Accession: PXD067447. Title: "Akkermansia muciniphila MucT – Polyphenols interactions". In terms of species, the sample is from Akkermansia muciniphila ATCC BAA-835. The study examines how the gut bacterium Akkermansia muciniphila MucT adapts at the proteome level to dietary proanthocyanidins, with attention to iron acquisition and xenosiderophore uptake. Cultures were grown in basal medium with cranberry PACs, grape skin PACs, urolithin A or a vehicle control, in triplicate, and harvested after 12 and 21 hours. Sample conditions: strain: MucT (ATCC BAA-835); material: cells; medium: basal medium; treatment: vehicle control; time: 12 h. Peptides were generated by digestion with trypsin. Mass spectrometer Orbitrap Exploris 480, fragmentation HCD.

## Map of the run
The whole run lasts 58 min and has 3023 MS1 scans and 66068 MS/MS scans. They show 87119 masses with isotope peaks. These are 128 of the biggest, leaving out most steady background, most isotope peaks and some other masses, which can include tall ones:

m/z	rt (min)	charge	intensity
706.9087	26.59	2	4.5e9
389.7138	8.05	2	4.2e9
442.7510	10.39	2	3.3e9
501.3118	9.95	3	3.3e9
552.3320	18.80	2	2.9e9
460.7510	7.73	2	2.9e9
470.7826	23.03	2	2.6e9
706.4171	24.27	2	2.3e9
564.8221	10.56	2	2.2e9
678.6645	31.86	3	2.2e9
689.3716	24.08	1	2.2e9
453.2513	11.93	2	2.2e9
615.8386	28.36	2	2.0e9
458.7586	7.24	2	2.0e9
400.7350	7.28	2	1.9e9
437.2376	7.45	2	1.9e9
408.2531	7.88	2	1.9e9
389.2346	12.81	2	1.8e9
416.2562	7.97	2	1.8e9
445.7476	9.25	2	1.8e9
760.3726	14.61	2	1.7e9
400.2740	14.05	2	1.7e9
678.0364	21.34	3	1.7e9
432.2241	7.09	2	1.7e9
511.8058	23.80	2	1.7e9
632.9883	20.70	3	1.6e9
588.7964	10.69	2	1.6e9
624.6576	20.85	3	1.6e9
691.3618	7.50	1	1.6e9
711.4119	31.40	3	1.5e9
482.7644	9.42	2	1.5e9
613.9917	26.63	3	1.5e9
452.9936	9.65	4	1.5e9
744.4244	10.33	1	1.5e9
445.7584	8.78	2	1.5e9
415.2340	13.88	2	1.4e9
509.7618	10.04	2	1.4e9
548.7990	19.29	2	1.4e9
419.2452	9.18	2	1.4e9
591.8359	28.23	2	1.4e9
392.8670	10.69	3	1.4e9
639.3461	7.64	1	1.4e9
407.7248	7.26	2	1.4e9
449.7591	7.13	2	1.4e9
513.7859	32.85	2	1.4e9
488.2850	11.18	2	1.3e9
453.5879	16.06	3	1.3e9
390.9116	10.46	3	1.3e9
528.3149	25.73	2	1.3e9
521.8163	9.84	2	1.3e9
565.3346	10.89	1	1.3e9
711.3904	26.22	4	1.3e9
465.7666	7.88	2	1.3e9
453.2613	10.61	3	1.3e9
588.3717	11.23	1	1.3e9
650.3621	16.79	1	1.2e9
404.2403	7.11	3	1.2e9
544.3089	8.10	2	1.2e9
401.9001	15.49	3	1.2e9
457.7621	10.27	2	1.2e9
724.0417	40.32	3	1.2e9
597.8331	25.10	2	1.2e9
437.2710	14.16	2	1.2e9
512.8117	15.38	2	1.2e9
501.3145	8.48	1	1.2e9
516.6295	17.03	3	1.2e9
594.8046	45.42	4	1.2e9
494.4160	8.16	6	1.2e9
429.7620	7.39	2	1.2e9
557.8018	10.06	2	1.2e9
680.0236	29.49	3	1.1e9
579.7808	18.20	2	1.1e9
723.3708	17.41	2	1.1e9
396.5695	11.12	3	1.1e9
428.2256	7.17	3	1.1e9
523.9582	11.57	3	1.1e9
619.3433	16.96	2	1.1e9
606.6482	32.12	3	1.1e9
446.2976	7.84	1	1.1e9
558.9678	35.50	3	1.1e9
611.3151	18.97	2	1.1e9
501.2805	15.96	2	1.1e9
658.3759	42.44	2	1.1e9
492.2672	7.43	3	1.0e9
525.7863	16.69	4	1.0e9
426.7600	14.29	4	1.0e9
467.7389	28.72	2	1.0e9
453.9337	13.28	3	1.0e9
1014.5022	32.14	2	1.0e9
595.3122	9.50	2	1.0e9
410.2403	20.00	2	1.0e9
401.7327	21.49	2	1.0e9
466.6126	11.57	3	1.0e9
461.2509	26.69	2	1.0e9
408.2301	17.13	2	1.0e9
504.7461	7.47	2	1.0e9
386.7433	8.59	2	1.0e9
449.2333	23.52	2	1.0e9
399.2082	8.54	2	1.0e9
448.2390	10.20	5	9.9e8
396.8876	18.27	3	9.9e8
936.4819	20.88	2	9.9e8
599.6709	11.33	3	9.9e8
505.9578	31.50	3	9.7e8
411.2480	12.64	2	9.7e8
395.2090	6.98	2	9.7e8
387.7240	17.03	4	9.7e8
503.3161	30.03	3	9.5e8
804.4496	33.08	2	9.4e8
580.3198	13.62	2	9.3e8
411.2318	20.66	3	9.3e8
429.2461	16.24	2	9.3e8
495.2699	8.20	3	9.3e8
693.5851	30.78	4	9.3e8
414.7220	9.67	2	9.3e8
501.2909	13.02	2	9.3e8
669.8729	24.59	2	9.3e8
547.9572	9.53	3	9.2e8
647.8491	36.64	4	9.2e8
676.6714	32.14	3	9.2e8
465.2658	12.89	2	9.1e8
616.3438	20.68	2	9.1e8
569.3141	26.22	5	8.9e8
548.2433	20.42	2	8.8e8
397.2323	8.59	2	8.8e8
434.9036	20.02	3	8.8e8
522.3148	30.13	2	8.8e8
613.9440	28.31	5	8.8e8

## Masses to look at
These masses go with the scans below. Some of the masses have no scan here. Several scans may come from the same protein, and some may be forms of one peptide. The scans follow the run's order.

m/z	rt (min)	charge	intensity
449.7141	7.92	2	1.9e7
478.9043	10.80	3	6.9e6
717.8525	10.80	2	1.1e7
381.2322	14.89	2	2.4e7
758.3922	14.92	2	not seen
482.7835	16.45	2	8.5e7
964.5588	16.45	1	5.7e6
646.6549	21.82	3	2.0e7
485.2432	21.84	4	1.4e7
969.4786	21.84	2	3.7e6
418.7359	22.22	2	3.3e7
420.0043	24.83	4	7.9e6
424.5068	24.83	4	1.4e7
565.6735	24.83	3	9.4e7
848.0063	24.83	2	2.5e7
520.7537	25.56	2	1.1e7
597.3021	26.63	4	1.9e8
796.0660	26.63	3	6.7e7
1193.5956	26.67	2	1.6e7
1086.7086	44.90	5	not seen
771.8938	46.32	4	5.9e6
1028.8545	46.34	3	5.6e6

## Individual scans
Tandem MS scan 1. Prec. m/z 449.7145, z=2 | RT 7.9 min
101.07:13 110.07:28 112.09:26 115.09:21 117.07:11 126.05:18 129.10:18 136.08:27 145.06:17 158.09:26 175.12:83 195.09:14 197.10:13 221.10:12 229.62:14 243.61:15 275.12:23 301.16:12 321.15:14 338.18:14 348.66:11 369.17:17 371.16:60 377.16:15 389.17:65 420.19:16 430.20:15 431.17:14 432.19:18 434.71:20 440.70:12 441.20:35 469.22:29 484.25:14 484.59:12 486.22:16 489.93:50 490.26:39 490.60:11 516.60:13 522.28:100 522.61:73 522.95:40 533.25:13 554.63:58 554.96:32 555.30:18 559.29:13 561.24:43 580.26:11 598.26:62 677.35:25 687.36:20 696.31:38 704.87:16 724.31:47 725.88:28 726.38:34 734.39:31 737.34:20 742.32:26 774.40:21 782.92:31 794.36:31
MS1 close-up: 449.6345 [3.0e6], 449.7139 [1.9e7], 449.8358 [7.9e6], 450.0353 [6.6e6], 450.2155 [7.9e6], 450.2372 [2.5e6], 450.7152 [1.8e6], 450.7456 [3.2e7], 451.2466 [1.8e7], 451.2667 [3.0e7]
Top hit: SGREMYR
Certainty: very strong
From: AMP nucleosidase (CXT95_04270, A0AAX0WN74)
Annotated peaks: y1 (175.12); y2 (338.18); y3 (469.22); y4 (598.26); b2 (145.06); b3 (301.16); b4 (430.20); b5 (561.24); b6 (724.31); y1-NH3 (158.09); y2-NH3 (321.15); y4-H2O (580.26); y5-NH3 (737.34); y5-NH3++ (369.17); y6-NH3 (794.36); a2 (117.07); a5 (533.25); a6 (696.31); parent-NH3++ (441.20); R-NH3 immonium (112.09); Y immonium (136.08)

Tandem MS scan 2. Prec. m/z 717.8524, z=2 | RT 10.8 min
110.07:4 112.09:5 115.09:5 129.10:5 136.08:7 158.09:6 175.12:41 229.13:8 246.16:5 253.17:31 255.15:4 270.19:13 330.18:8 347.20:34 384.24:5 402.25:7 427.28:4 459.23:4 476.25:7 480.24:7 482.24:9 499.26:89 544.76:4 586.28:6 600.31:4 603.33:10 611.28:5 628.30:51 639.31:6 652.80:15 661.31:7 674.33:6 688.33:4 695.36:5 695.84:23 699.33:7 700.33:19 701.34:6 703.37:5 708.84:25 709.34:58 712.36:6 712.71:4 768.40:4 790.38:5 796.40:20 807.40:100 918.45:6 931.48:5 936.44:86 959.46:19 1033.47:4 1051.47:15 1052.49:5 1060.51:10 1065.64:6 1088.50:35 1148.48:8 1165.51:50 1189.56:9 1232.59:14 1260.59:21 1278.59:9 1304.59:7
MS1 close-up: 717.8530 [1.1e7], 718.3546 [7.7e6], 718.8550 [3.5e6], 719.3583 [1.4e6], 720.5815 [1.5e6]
Top hit: IRNDEPAYETAR
Certainty: very strong
From: AMP nucleosidase (CXT95_04270, A0AAX0WN74)
Annotated peaks: y1 (175.12); y2 (246.16); y3 (347.20); y4 (476.25); y5 (639.31); y7 (807.40); y8 (936.44); y9 (1051.47); y10 (1165.51); y11++ (661.31); b2 (270.19); b3 (384.24); b4 (499.26); b5 (628.30); b7 (796.40); b8 (959.46); b8++ (480.24); b9 (1088.50); b9++ (544.76); b11 (1260.59); y1-NH3 (158.09); y2-NH3 (229.13); y3-NH3 (330.18); y7-NH3 (790.38); y10-NH3 (1148.48); y11-NH3 (1304.59); y11-NH3++ (652.80); b2-NH3 (253.17); b4-NH3 (482.24); b5-NH3 (611.28); b10-H2O++ (586.28); a5 (600.31); a7 (768.40); a9 (1060.51); a11 (1232.59); parent-H2O++ (708.84); parent-NH3++ (709.34); R-NH3 immonium (112.09); Y immonium (136.08)

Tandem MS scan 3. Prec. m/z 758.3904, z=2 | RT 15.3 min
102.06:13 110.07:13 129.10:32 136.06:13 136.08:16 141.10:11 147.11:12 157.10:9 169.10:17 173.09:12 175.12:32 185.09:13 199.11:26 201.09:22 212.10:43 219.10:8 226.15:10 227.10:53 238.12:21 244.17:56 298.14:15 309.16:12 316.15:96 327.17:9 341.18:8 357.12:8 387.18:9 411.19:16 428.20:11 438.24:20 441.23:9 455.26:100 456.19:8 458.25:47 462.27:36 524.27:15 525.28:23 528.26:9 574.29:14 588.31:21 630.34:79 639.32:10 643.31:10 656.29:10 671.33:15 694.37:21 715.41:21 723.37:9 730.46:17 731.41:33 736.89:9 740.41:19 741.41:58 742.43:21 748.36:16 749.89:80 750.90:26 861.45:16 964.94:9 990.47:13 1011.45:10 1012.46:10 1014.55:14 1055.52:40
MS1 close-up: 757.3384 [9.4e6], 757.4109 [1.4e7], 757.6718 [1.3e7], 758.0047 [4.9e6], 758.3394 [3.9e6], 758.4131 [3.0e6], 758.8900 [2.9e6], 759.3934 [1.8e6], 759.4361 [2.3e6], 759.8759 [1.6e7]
Top hit: unidentified

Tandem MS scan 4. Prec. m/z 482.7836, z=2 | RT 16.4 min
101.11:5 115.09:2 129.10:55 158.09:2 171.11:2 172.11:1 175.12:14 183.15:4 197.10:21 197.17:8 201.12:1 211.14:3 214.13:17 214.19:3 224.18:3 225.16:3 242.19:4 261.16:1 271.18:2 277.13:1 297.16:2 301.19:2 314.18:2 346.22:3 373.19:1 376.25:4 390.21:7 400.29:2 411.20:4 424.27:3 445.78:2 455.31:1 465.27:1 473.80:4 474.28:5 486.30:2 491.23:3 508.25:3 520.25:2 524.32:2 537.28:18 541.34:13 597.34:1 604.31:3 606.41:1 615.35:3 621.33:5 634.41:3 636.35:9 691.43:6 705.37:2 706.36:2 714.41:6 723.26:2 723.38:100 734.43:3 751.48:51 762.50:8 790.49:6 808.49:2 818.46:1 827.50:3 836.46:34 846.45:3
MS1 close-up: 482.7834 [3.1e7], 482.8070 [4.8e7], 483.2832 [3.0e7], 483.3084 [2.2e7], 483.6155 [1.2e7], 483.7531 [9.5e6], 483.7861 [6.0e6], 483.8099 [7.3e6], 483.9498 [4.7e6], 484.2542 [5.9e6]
Top hit: KISVFGSAR
Certainty: very strong
From: AMP nucleosidase (CXT95_04270, A0AAX0WN74)
Annotated peaks: y1 (175.12); y4 (390.21); y5 (537.28); y6 (636.35); y7 (723.38); y8 (836.46); b2 (242.19); y1-NH3 (158.09); y4-NH3 (373.19); y5-NH3 (520.25); y7-H2O (705.37); y7-NH3 (706.36); y8-H2O (818.46); b2-H2O (224.18); b2-NH3 (225.16); b6-NH3 (615.35); a1 (101.11); a2 (214.19); internal IS (201.12)
Likely interfering peptide: GRPLPLGVR, charge 2, m/z 482.81; its peaks: b2 (214.13); b4 (424.27); y5 (541.34); b6 (634.41); b7 (691.43); y7 (751.48); b8 (790.49)

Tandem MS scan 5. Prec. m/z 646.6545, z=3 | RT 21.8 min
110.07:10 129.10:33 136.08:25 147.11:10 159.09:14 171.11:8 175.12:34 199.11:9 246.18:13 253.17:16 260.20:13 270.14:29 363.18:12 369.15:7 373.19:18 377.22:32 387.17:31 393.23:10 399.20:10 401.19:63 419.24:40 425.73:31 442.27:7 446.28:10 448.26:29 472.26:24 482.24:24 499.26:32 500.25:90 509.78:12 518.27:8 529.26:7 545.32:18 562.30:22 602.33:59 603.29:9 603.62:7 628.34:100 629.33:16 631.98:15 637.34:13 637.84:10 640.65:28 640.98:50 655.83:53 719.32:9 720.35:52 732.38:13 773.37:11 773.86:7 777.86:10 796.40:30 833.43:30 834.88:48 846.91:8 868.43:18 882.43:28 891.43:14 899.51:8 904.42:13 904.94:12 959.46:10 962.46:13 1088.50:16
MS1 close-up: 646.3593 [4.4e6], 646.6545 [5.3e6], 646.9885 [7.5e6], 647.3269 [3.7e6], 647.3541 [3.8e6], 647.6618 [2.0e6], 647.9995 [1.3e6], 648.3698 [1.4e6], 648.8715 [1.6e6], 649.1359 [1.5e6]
Relative to scan 2, this peptide measures about 503.25 Da heavier. Shared peaks include that scan's b4, b7, b8, b9 and y1.
Top hit: IRNDEPAYETAREFAR
Certainty: very strong
From: AMP nucleosidase (CXT95_04270, A0AAX0WN74)
Annotated peaks: y1 (175.12); y3 (393.23); y7++ (425.73); y11++ (655.83); y12++ (720.35); y13++ (777.86); y14++ (834.88); b4 (499.26); b6++ (363.18); b7 (796.40); b8 (959.46); b9 (1088.50); b13++ (773.37); b14++ (846.91); b15++ (882.43); y6-NH3 (732.38); y7-NH3 (833.43); y8-NH3 (962.46); y15-NH3++ (904.42); b2-NH3 (253.17); b4-NH3 (482.24); parent-H2O+++ (640.65); parent-NH3+++ (640.98); Y immonium (136.08)

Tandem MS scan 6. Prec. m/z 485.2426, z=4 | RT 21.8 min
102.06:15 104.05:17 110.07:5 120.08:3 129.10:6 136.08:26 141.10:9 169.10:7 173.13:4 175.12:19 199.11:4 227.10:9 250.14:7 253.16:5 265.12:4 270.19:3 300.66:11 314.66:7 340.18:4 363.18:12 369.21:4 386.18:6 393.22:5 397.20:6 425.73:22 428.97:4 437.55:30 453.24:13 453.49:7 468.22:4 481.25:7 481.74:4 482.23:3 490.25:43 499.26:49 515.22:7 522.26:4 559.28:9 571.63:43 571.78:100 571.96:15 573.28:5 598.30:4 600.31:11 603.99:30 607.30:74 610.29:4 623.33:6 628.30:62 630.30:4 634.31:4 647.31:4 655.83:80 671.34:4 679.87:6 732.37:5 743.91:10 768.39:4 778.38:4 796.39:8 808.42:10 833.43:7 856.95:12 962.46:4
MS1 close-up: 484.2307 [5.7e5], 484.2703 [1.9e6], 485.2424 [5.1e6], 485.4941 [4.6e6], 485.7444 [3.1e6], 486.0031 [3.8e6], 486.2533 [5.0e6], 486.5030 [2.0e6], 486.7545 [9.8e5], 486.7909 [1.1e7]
The same neutral mass as scan 5, in a different charge state and at about the same time. Recurring here: scan 5's b4, b6++, b7, y1, y3, y7++ and y11++.
Top hit: IRNDEPAYETAREFAR
Certainty: very strong
From: AMP nucleosidase (CXT95_04270, A0AAX0WN74)
Annotated peaks: y1 (175.12); y3 (393.22); y4 (522.26); y7++ (425.73); y8++ (490.25); y9++ (571.78); y10++ (607.30); y11++ (655.83); y11+++ (437.55); b2 (270.19); b4 (499.26); b4++ (250.14); b5 (628.30); b5++ (314.66); b6++ (363.18); b7 (796.39); y6-NH3 (732.37); y7-NH3 (833.43); y8-NH3 (962.46); y8-NH3++ (481.74); y10-H2O++ (598.30); y11-NH3++ (647.31); b2-NH3 (253.16); b4-H2O (481.25); b4-NH3 (482.23); b5-H2O (610.29); b7-H2O (778.38); a5 (600.31); internal PA-CO (141.10); internal PA (169.10); internal EP-CO (199.11); internal EP (227.10); internal RND (386.18); internal RNDE (515.22); E immonium (102.06); F immonium (120.08); Y immonium (136.08)

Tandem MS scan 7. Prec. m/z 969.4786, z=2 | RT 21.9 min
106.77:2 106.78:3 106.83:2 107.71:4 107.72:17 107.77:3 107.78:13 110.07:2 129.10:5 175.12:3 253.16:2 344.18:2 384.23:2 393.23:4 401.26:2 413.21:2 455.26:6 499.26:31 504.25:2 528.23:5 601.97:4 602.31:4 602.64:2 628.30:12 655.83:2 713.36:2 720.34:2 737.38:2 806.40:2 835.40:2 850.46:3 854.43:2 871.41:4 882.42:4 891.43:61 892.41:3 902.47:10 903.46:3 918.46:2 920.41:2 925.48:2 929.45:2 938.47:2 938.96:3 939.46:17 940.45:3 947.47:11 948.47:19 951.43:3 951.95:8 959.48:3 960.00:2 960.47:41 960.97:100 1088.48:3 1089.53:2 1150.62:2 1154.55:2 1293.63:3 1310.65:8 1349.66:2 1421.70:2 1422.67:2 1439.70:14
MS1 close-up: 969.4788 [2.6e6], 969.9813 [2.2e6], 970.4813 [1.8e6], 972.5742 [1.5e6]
The same neutral mass as scan 5, at another charge and at about the same time. Shared peaks include that scan's b4, b9, b15++, y1, y3, y11++ and y12++.
Top hit: IRNDEPAYETAREFAR
Certainty: strong
From: AMP nucleosidase (CXT95_04270, A0AAX0WN74)
Annotated peaks: y1 (175.12); y3 (393.23); y7 (850.46); y11 (1310.65); y11++ (655.83); y12 (1439.70); y12++ (720.34); b3 (384.23); b4 (499.26); b5 (628.30); b9 (1088.48); b15++ (882.42); y4-H2O (504.25); y11-NH3 (1293.63); y12-H2O (1421.70); y12-NH3 (1422.67); b2-NH3 (253.16); parent-H2O++ (960.47); parent-NH3++ (960.97)

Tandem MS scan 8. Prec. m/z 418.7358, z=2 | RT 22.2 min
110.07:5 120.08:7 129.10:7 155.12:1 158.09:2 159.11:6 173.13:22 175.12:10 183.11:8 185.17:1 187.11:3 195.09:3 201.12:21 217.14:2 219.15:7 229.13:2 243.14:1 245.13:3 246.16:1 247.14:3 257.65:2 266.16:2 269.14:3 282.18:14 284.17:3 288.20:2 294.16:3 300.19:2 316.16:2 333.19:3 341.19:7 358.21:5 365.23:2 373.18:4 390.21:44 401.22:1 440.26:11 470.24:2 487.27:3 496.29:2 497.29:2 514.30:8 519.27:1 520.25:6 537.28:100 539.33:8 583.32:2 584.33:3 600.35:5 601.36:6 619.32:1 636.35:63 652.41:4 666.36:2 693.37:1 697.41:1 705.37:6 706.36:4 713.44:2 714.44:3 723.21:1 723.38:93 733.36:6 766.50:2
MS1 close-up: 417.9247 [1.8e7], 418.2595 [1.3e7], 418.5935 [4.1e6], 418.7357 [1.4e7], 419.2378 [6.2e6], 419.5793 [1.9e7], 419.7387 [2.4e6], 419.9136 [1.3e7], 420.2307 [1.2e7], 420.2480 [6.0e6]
Compared with scan 4, the neutral mass is about 128.10 Da lighter. The peaks in common include scan 4's y1, y4, y5, y6 and y7.
Top hit: ISVFGSAR
Certainty: very strong
From: AMP nucleosidase (CXT95_04270, A0AAX0WN74)
Annotated peaks: y1 (175.12); y2 (246.16); y3 (333.19); y4 (390.21); y5 (537.28); y5++ (269.14); y6 (636.35); y7 (723.38); b2 (201.12); b3 (300.19); y1-NH3 (158.09); y2-NH3 (229.13); y3-NH3 (316.16); y4-NH3 (373.18); y5-H2O (519.27); y5-NH3 (520.25); y6-NH3 (619.32); y7-H2O (705.37); b2-H2O (183.11); b3-H2O (282.18); a2 (173.13); internal SV-CO (159.11); internal SV (187.11); internal VF-CO (219.15); internal VF (247.14); F immonium (120.08)
Likely interfering peptide: NKPFLLVVGHK, charge 3, m/z 417.92; its peaks: b2 (243.14); y2 (284.17); y3 (341.19); y4 (440.26); b4 (487.27); y5 (539.33); b5 (600.35); y6 (652.41)

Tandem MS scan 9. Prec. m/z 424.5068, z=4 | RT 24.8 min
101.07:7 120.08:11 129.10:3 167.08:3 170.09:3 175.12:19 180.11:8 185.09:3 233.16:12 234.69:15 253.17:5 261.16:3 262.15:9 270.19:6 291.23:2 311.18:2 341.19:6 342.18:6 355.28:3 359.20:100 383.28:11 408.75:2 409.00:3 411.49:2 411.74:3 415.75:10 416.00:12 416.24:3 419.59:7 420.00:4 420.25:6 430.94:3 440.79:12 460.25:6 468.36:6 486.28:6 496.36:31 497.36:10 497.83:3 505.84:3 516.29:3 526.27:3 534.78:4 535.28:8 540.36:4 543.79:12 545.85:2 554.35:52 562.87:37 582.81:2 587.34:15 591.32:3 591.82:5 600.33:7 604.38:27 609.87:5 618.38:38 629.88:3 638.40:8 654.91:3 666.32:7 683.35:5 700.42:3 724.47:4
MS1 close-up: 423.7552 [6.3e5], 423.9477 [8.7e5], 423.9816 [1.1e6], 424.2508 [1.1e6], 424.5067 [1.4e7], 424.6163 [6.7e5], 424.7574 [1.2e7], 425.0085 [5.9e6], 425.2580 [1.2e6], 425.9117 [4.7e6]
Top hit: LRLLIDRINQTPSR
Certainty: very strong
From: AMP nucleosidase (CXT95_04270, A0AAX0WN74)
Annotated peaks: y1 (175.12); y2 (262.15); y3 (359.20); y3++ (180.11); y4 (460.25); y9++ (543.79); y10++ (600.33); b2 (270.19); b3 (383.28); b4 (496.36); b6 (724.47); b7++ (440.79); b9++ (554.35); b10++ (618.38); y3-H2O (341.19); y3-NH3 (342.18); y9-H2O++ (534.78); y9-NH3++ (535.28); y10-H2O++ (591.32); y10-NH3++ (591.82); b2-NH3 (253.17); b9-NH3++ (545.85); b10-NH3++ (609.87); a3 (355.28); a4 (468.36); parent-H2O++++ (420.00); parent-NH3++++ (420.25); internal PS-H2O (167.08); internal PS (185.09); Q immonium (101.07)

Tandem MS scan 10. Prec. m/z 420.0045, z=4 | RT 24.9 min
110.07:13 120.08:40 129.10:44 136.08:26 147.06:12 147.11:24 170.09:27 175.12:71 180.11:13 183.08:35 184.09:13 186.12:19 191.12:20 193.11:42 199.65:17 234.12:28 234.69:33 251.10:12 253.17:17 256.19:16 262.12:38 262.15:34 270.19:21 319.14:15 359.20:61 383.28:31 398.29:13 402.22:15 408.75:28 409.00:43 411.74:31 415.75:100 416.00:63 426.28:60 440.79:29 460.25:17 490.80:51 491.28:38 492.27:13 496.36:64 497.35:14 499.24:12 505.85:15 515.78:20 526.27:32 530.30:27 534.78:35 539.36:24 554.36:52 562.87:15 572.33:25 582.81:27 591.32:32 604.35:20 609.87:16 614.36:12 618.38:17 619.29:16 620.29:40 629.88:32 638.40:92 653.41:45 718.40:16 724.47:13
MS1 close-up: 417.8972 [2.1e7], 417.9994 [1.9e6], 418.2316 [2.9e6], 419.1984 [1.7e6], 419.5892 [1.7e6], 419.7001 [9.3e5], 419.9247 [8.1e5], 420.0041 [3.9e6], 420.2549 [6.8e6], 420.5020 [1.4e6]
Relative to scan 9, this peptide measures about 18.01 Da lighter. Shared peaks include scan 9's b6, b7++, b9++, b10++, y1, y2, y3 and y3++. Moved by the same mass, divided by the ion's charge: scan 9's y9++ to 534.78, y10++ to 591.32.
Top hit: LRLLIDRINQT(-18.01)PSR
Certainty: strong
From: AMP nucleosidase (CXT95_04270, A0AAX0WN74)
Annotated peaks: y1 (175.12); y2 (262.15); y3 (359.20); y3++ (180.11); y9++ (534.78); y10++ (591.32); b2 (270.19); b3 (383.28); b4 (496.36); b6 (724.47); b7++ (440.79); b9++ (554.36); b10++ (618.38); y9-NH3++ (526.27); y10-NH3++ (582.81); b2-NH3 (253.17); b10-NH3++ (609.87); parent-NH3++++ (415.75); parent-NH3++++ M+1 (416.00)

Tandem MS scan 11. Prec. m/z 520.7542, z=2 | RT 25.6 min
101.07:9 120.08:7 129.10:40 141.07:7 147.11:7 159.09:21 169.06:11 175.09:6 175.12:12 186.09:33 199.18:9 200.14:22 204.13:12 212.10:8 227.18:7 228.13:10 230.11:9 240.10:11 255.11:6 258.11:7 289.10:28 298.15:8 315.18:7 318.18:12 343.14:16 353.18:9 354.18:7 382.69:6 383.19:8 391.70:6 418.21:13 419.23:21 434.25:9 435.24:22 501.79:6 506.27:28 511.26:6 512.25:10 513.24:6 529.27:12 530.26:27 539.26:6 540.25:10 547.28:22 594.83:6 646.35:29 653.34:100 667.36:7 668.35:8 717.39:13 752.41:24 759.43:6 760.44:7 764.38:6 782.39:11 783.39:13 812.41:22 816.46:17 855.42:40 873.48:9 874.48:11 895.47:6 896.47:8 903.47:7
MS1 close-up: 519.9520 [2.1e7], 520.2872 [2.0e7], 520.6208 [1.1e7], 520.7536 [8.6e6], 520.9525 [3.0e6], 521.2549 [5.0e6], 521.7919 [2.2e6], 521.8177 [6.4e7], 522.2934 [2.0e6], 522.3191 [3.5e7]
Top hit: ANCVFAPYR
Certainty: very strong
From: AMP nucleosidase (CXT95_04270, A0AAX0WN74)
Annotated peaks: y1 (175.12); y3 (435.24); y4 (506.27); y5 (653.34); y6 (752.41); y7 (855.42); b2 (186.09); b3 (289.10); y3-NH3 (418.21); b2-NH3 (169.06); F immonium (120.08)
Likely interfering peptide: QEIWKNIVQTNGK, charge 3, m/z 519.95; its peaks: y1 (147.11); y2 (204.13); b2 (258.11); y3 (318.18); y4 (419.23); y5 (547.28); y6 (646.35); y7 (759.43); y8 (873.48)

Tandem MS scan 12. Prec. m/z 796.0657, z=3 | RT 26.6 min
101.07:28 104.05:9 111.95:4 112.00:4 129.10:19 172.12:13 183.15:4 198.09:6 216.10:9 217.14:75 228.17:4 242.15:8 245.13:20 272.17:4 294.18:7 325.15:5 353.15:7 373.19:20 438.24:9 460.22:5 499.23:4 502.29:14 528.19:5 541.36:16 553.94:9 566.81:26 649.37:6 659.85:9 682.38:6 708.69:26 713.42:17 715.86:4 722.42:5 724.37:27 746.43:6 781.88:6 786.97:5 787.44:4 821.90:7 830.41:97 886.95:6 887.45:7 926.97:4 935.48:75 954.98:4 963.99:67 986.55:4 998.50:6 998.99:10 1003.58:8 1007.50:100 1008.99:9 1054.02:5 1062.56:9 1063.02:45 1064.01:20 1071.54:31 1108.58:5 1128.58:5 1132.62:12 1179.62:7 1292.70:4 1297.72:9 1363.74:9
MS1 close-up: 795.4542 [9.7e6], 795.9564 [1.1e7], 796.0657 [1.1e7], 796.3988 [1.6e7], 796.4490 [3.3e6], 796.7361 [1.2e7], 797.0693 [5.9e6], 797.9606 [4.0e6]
Top hit: MIQSGPLPDEADEPHLDRLPR
Certainty: very strong
From: AMP nucleosidase (CXT95_04270, A0AAX0WN74)
Annotated peaks: y2 (272.17); y4 (541.36); y8 (1003.58); y8++ (502.29); y9 (1132.62); y9++ (566.81); y11++ (659.85); y12++ (724.37); y13++ (781.88); y14++ (830.41); y15++ (886.95); y16++ (935.48); y17++ (963.99); y18++ (1007.50); y19++ (1071.54); b2 (245.13); b3 (373.19); b4 (460.22); y8-NH3 (986.55); y12-NH3++ (715.86); y14-NH3++ (821.90); y16-NH3++ (926.97); y17-H2O++ (954.98); y18-H2O++ (998.50); y18-NH3++ (998.99); y19-NH3++ (1063.02); b5-H2O (499.23); a2 (217.14); internal QS-H2O (198.09); internal QS (216.10); internal IQ (242.15); internal PDEAD (528.19); Q immonium (101.07); M immonium (104.05); y15++ M+1 (887.45)

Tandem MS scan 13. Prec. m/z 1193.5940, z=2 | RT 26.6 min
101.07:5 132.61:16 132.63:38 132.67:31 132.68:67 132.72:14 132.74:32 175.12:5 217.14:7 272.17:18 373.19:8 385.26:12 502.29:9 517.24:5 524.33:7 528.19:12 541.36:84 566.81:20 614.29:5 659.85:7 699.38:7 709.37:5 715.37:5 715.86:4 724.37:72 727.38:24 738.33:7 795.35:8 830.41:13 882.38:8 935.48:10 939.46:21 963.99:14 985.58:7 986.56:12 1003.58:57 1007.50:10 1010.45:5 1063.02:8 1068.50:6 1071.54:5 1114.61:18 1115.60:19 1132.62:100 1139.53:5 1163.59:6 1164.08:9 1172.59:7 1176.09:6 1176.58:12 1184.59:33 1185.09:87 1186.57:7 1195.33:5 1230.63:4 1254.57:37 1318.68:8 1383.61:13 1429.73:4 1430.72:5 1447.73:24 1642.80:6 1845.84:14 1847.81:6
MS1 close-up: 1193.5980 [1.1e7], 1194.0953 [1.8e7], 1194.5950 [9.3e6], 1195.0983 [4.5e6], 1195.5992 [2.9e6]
Same neutral mass as scan 12, at another charge and at about the same time. Shared peaks include scan 12's y9, y11++, y12++, y14++, y16++, y17++, y18++ and y19++.
Top hit: MIQSGPLPDEADEPHLDRLPR
Certainty: very strong
From: AMP nucleosidase (CXT95_04270, A0AAX0WN74)
Annotated peaks: y1 (175.12); y2 (272.17); y3 (385.26); y4 (541.36); y8 (1003.58); y9 (1132.62); y11 (1318.68); y11++ (659.85); y12 (1447.73); y12++ (724.37); y14++ (830.41); y16++ (935.48); y17++ (963.99); y18++ (1007.50); y19++ (1071.54); b3 (373.19); b5 (517.24); b6 (614.29); b7 (727.38); b9 (939.46); b10 (1068.50); b11 (1139.53); b12 (1254.57); b13 (1383.61); b17 (1845.84); y4-NH3 (524.33); y8-H2O (985.58); y8-NH3 (986.56); y9-H2O (1114.61); y9-NH3 (1115.60); y10-NH3 (1230.63); y12-H2O (1429.73); y12-NH3 (1430.72); y12-H2O++ (715.37); y12-NH3++ (715.86); y19-NH3++ (1063.02); b7-H2O (709.37); a2 (217.14); a7 (699.38); parent-H2O++ (1184.59); parent-NH3++ (1185.09); internal PDEAD (528.19); Q immonium (101.07)

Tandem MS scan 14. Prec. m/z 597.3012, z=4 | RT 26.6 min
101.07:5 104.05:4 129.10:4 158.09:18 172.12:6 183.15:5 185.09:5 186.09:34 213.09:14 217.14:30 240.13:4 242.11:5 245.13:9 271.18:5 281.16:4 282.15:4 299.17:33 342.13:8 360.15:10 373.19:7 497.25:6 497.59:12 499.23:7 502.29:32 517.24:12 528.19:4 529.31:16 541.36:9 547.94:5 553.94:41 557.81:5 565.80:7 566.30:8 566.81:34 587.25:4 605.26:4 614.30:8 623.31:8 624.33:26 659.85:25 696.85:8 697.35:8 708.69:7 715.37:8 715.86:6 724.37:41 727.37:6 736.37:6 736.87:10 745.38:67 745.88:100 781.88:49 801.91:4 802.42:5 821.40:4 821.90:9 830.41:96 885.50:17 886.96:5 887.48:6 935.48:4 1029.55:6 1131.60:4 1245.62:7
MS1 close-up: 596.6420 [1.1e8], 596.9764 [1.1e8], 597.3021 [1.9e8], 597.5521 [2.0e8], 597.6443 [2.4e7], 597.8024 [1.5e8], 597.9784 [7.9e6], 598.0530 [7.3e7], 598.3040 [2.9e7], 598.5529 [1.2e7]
The same neutral mass as scan 12, at another charge and at about the same time. Shared peaks include that scan's y8++, y9++, y11++, y12++, y13++, y14++, y15++ and y16++.
Top hit: MIQSGPLPDEADEPHLDRLPR
Certainty: very strong
From: AMP nucleosidase (CXT95_04270, A0AAX0WN74)
Annotated peaks: y4 (541.36); y4++ (271.18); y8++ (502.29); y9++ (566.81); y10++ (624.33); y11++ (659.85); y12++ (724.37); y13++ (781.88); y14++ (830.41); y14+++ (553.94); y15++ (886.96); y16++ (935.48); b2 (245.13); b3 (373.19); b5 (517.24); b6 (614.30); b7 (727.37); y1-NH3 (158.09); y9-H2O++ (557.81); y12-H2O++ (715.37); y12-NH3++ (715.86); y14-H2O++ (821.40); y14-NH3++ (821.90); b5-H2O (499.23); a2 (217.14); internal PD-CO (185.09); internal PD (213.09); internal SGP (242.11); internal PDE (342.13); internal PDEAD (528.19); Q immonium (101.07); M immonium (104.05)
Likely interfering peptide: NAIPFDTGSPMKPSGIR, charge 3, m/z 596.64; its peaks: b2 (186.09); b3 (299.17); y5 (529.31); y8 (885.50); y10 (1029.55); y12 (1245.62)

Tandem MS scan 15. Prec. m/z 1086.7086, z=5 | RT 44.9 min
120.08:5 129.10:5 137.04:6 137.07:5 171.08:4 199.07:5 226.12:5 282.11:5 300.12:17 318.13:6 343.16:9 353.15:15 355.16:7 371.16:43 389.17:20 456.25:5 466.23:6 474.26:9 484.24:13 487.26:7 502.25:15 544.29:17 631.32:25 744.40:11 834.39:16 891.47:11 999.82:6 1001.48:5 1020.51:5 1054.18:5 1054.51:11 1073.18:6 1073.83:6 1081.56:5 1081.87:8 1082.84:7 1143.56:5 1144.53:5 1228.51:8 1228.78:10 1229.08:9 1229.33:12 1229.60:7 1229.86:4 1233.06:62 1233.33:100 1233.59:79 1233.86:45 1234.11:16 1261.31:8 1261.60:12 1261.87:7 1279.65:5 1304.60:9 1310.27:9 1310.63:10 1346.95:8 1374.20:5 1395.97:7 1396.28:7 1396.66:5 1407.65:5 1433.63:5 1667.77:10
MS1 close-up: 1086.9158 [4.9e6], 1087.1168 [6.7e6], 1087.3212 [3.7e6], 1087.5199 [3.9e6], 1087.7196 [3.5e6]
Top hit: not identified

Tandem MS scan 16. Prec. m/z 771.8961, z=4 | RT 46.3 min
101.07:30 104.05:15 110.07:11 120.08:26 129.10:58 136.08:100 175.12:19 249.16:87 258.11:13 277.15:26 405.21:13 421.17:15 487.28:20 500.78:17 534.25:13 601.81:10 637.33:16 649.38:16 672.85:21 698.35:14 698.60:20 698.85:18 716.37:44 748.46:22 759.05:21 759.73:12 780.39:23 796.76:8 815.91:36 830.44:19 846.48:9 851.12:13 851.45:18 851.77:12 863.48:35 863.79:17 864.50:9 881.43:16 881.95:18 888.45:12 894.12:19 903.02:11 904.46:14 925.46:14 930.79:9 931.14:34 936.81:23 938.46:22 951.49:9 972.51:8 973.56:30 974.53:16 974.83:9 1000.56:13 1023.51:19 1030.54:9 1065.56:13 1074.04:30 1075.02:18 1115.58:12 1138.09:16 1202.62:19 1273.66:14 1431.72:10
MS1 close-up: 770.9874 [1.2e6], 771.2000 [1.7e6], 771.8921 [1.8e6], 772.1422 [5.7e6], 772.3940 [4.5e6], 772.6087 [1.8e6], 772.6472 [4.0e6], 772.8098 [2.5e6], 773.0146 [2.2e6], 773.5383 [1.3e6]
Top hit: YLQEYIKTGINMAQSAASDHDFTVLIR
Certainty: very strong
From: AMP nucleosidase (CXT95_04270, A0AAX0WN74)
Annotated peaks: y1 (175.12); y6 (748.46); y8 (1000.56); y8++ (500.78); y9 (1115.58); y10 (1202.62); y10++ (601.81); y11 (1273.66); y11++ (637.33); y12++ (672.85); y13 (1431.72); y13++ (716.37); y14++ (780.39); y15++ (815.91); y16++ (881.43); y17++ (938.46); y19++ (1023.51); y20++ (1074.04); y21++ (1138.09); y21+++ (759.05); y22+++ (796.76); y24+++ (894.12); y25+++ (936.81); b2 (277.15); b3 (405.21); b4 (534.25); y7-NH3 (846.48); a2 (249.16); internal QE (258.11); internal QEY (421.17); Q immonium (101.07); M immonium (104.05); H immonium (110.07); F immonium (120.08); Y immonium (136.08)

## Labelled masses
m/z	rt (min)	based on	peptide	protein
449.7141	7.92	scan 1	SGREMYR	AMP nucleosidase (A0AAX0WN74)
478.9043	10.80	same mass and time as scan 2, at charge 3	IRNDEPAYETAR	AMP nucleosidase (A0AAX0WN74)
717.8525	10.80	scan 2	IRNDEPAYETAR	AMP nucleosidase (A0AAX0WN74)
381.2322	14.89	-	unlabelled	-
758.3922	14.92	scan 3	unlabelled	-
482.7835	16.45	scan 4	KISVFGSAR	AMP nucleosidase (A0AAX0WN74)
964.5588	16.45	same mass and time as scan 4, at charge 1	KISVFGSAR	AMP nucleosidase (A0AAX0WN74)
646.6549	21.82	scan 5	IRNDEPAYETAREFAR	AMP nucleosidase (A0AAX0WN74)
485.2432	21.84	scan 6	IRNDEPAYETAREFAR	AMP nucleosidase (A0AAX0WN74)
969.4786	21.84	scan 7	IRNDEPAYETAREFAR	AMP nucleosidase (A0AAX0WN74)
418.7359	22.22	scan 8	ISVFGSAR	AMP nucleosidase (A0AAX0WN74)
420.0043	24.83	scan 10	LRLLIDRINQT(-18.01)PSR	AMP nucleosidase (A0AAX0WN74)
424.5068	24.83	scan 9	LRLLIDRINQTPSR	AMP nucleosidase (A0AAX0WN74)
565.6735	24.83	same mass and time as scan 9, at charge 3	LRLLIDRINQTPSR	AMP nucleosidase (A0AAX0WN74)
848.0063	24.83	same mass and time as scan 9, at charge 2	LRLLIDRINQTPSR	AMP nucleosidase (A0AAX0WN74)
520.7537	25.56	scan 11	ANCVFAPYR	AMP nucleosidase (A0AAX0WN74)
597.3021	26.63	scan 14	MIQSGPLPDEADEPHLDRLPR	AMP nucleosidase (A0AAX0WN74)
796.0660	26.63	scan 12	MIQSGPLPDEADEPHLDRLPR	AMP nucleosidase (A0AAX0WN74)
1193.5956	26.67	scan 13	MIQSGPLPDEADEPHLDRLPR	AMP nucleosidase (A0AAX0WN74)
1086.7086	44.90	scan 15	unlabelled	-
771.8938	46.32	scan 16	YLQEYIKTGINMAQSAASDHDFTVLIR	AMP nucleosidase (A0AAX0WN74)
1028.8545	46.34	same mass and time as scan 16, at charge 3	YLQEYIKTGINMAQSAASDHDFTVLIR	AMP nucleosidase (A0AAX0WN74)

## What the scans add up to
- Scans 1, 2, 4, 5, 6, 7, 8, 9, 10, 11, 12, 13, 14 and 16: 9 peptides of AMP nucleosidase (CXT95_04270, A0AAX0WN74). These scans cover residues 66-108, 112-136, 335-355 and 368-381 of its 389 residues.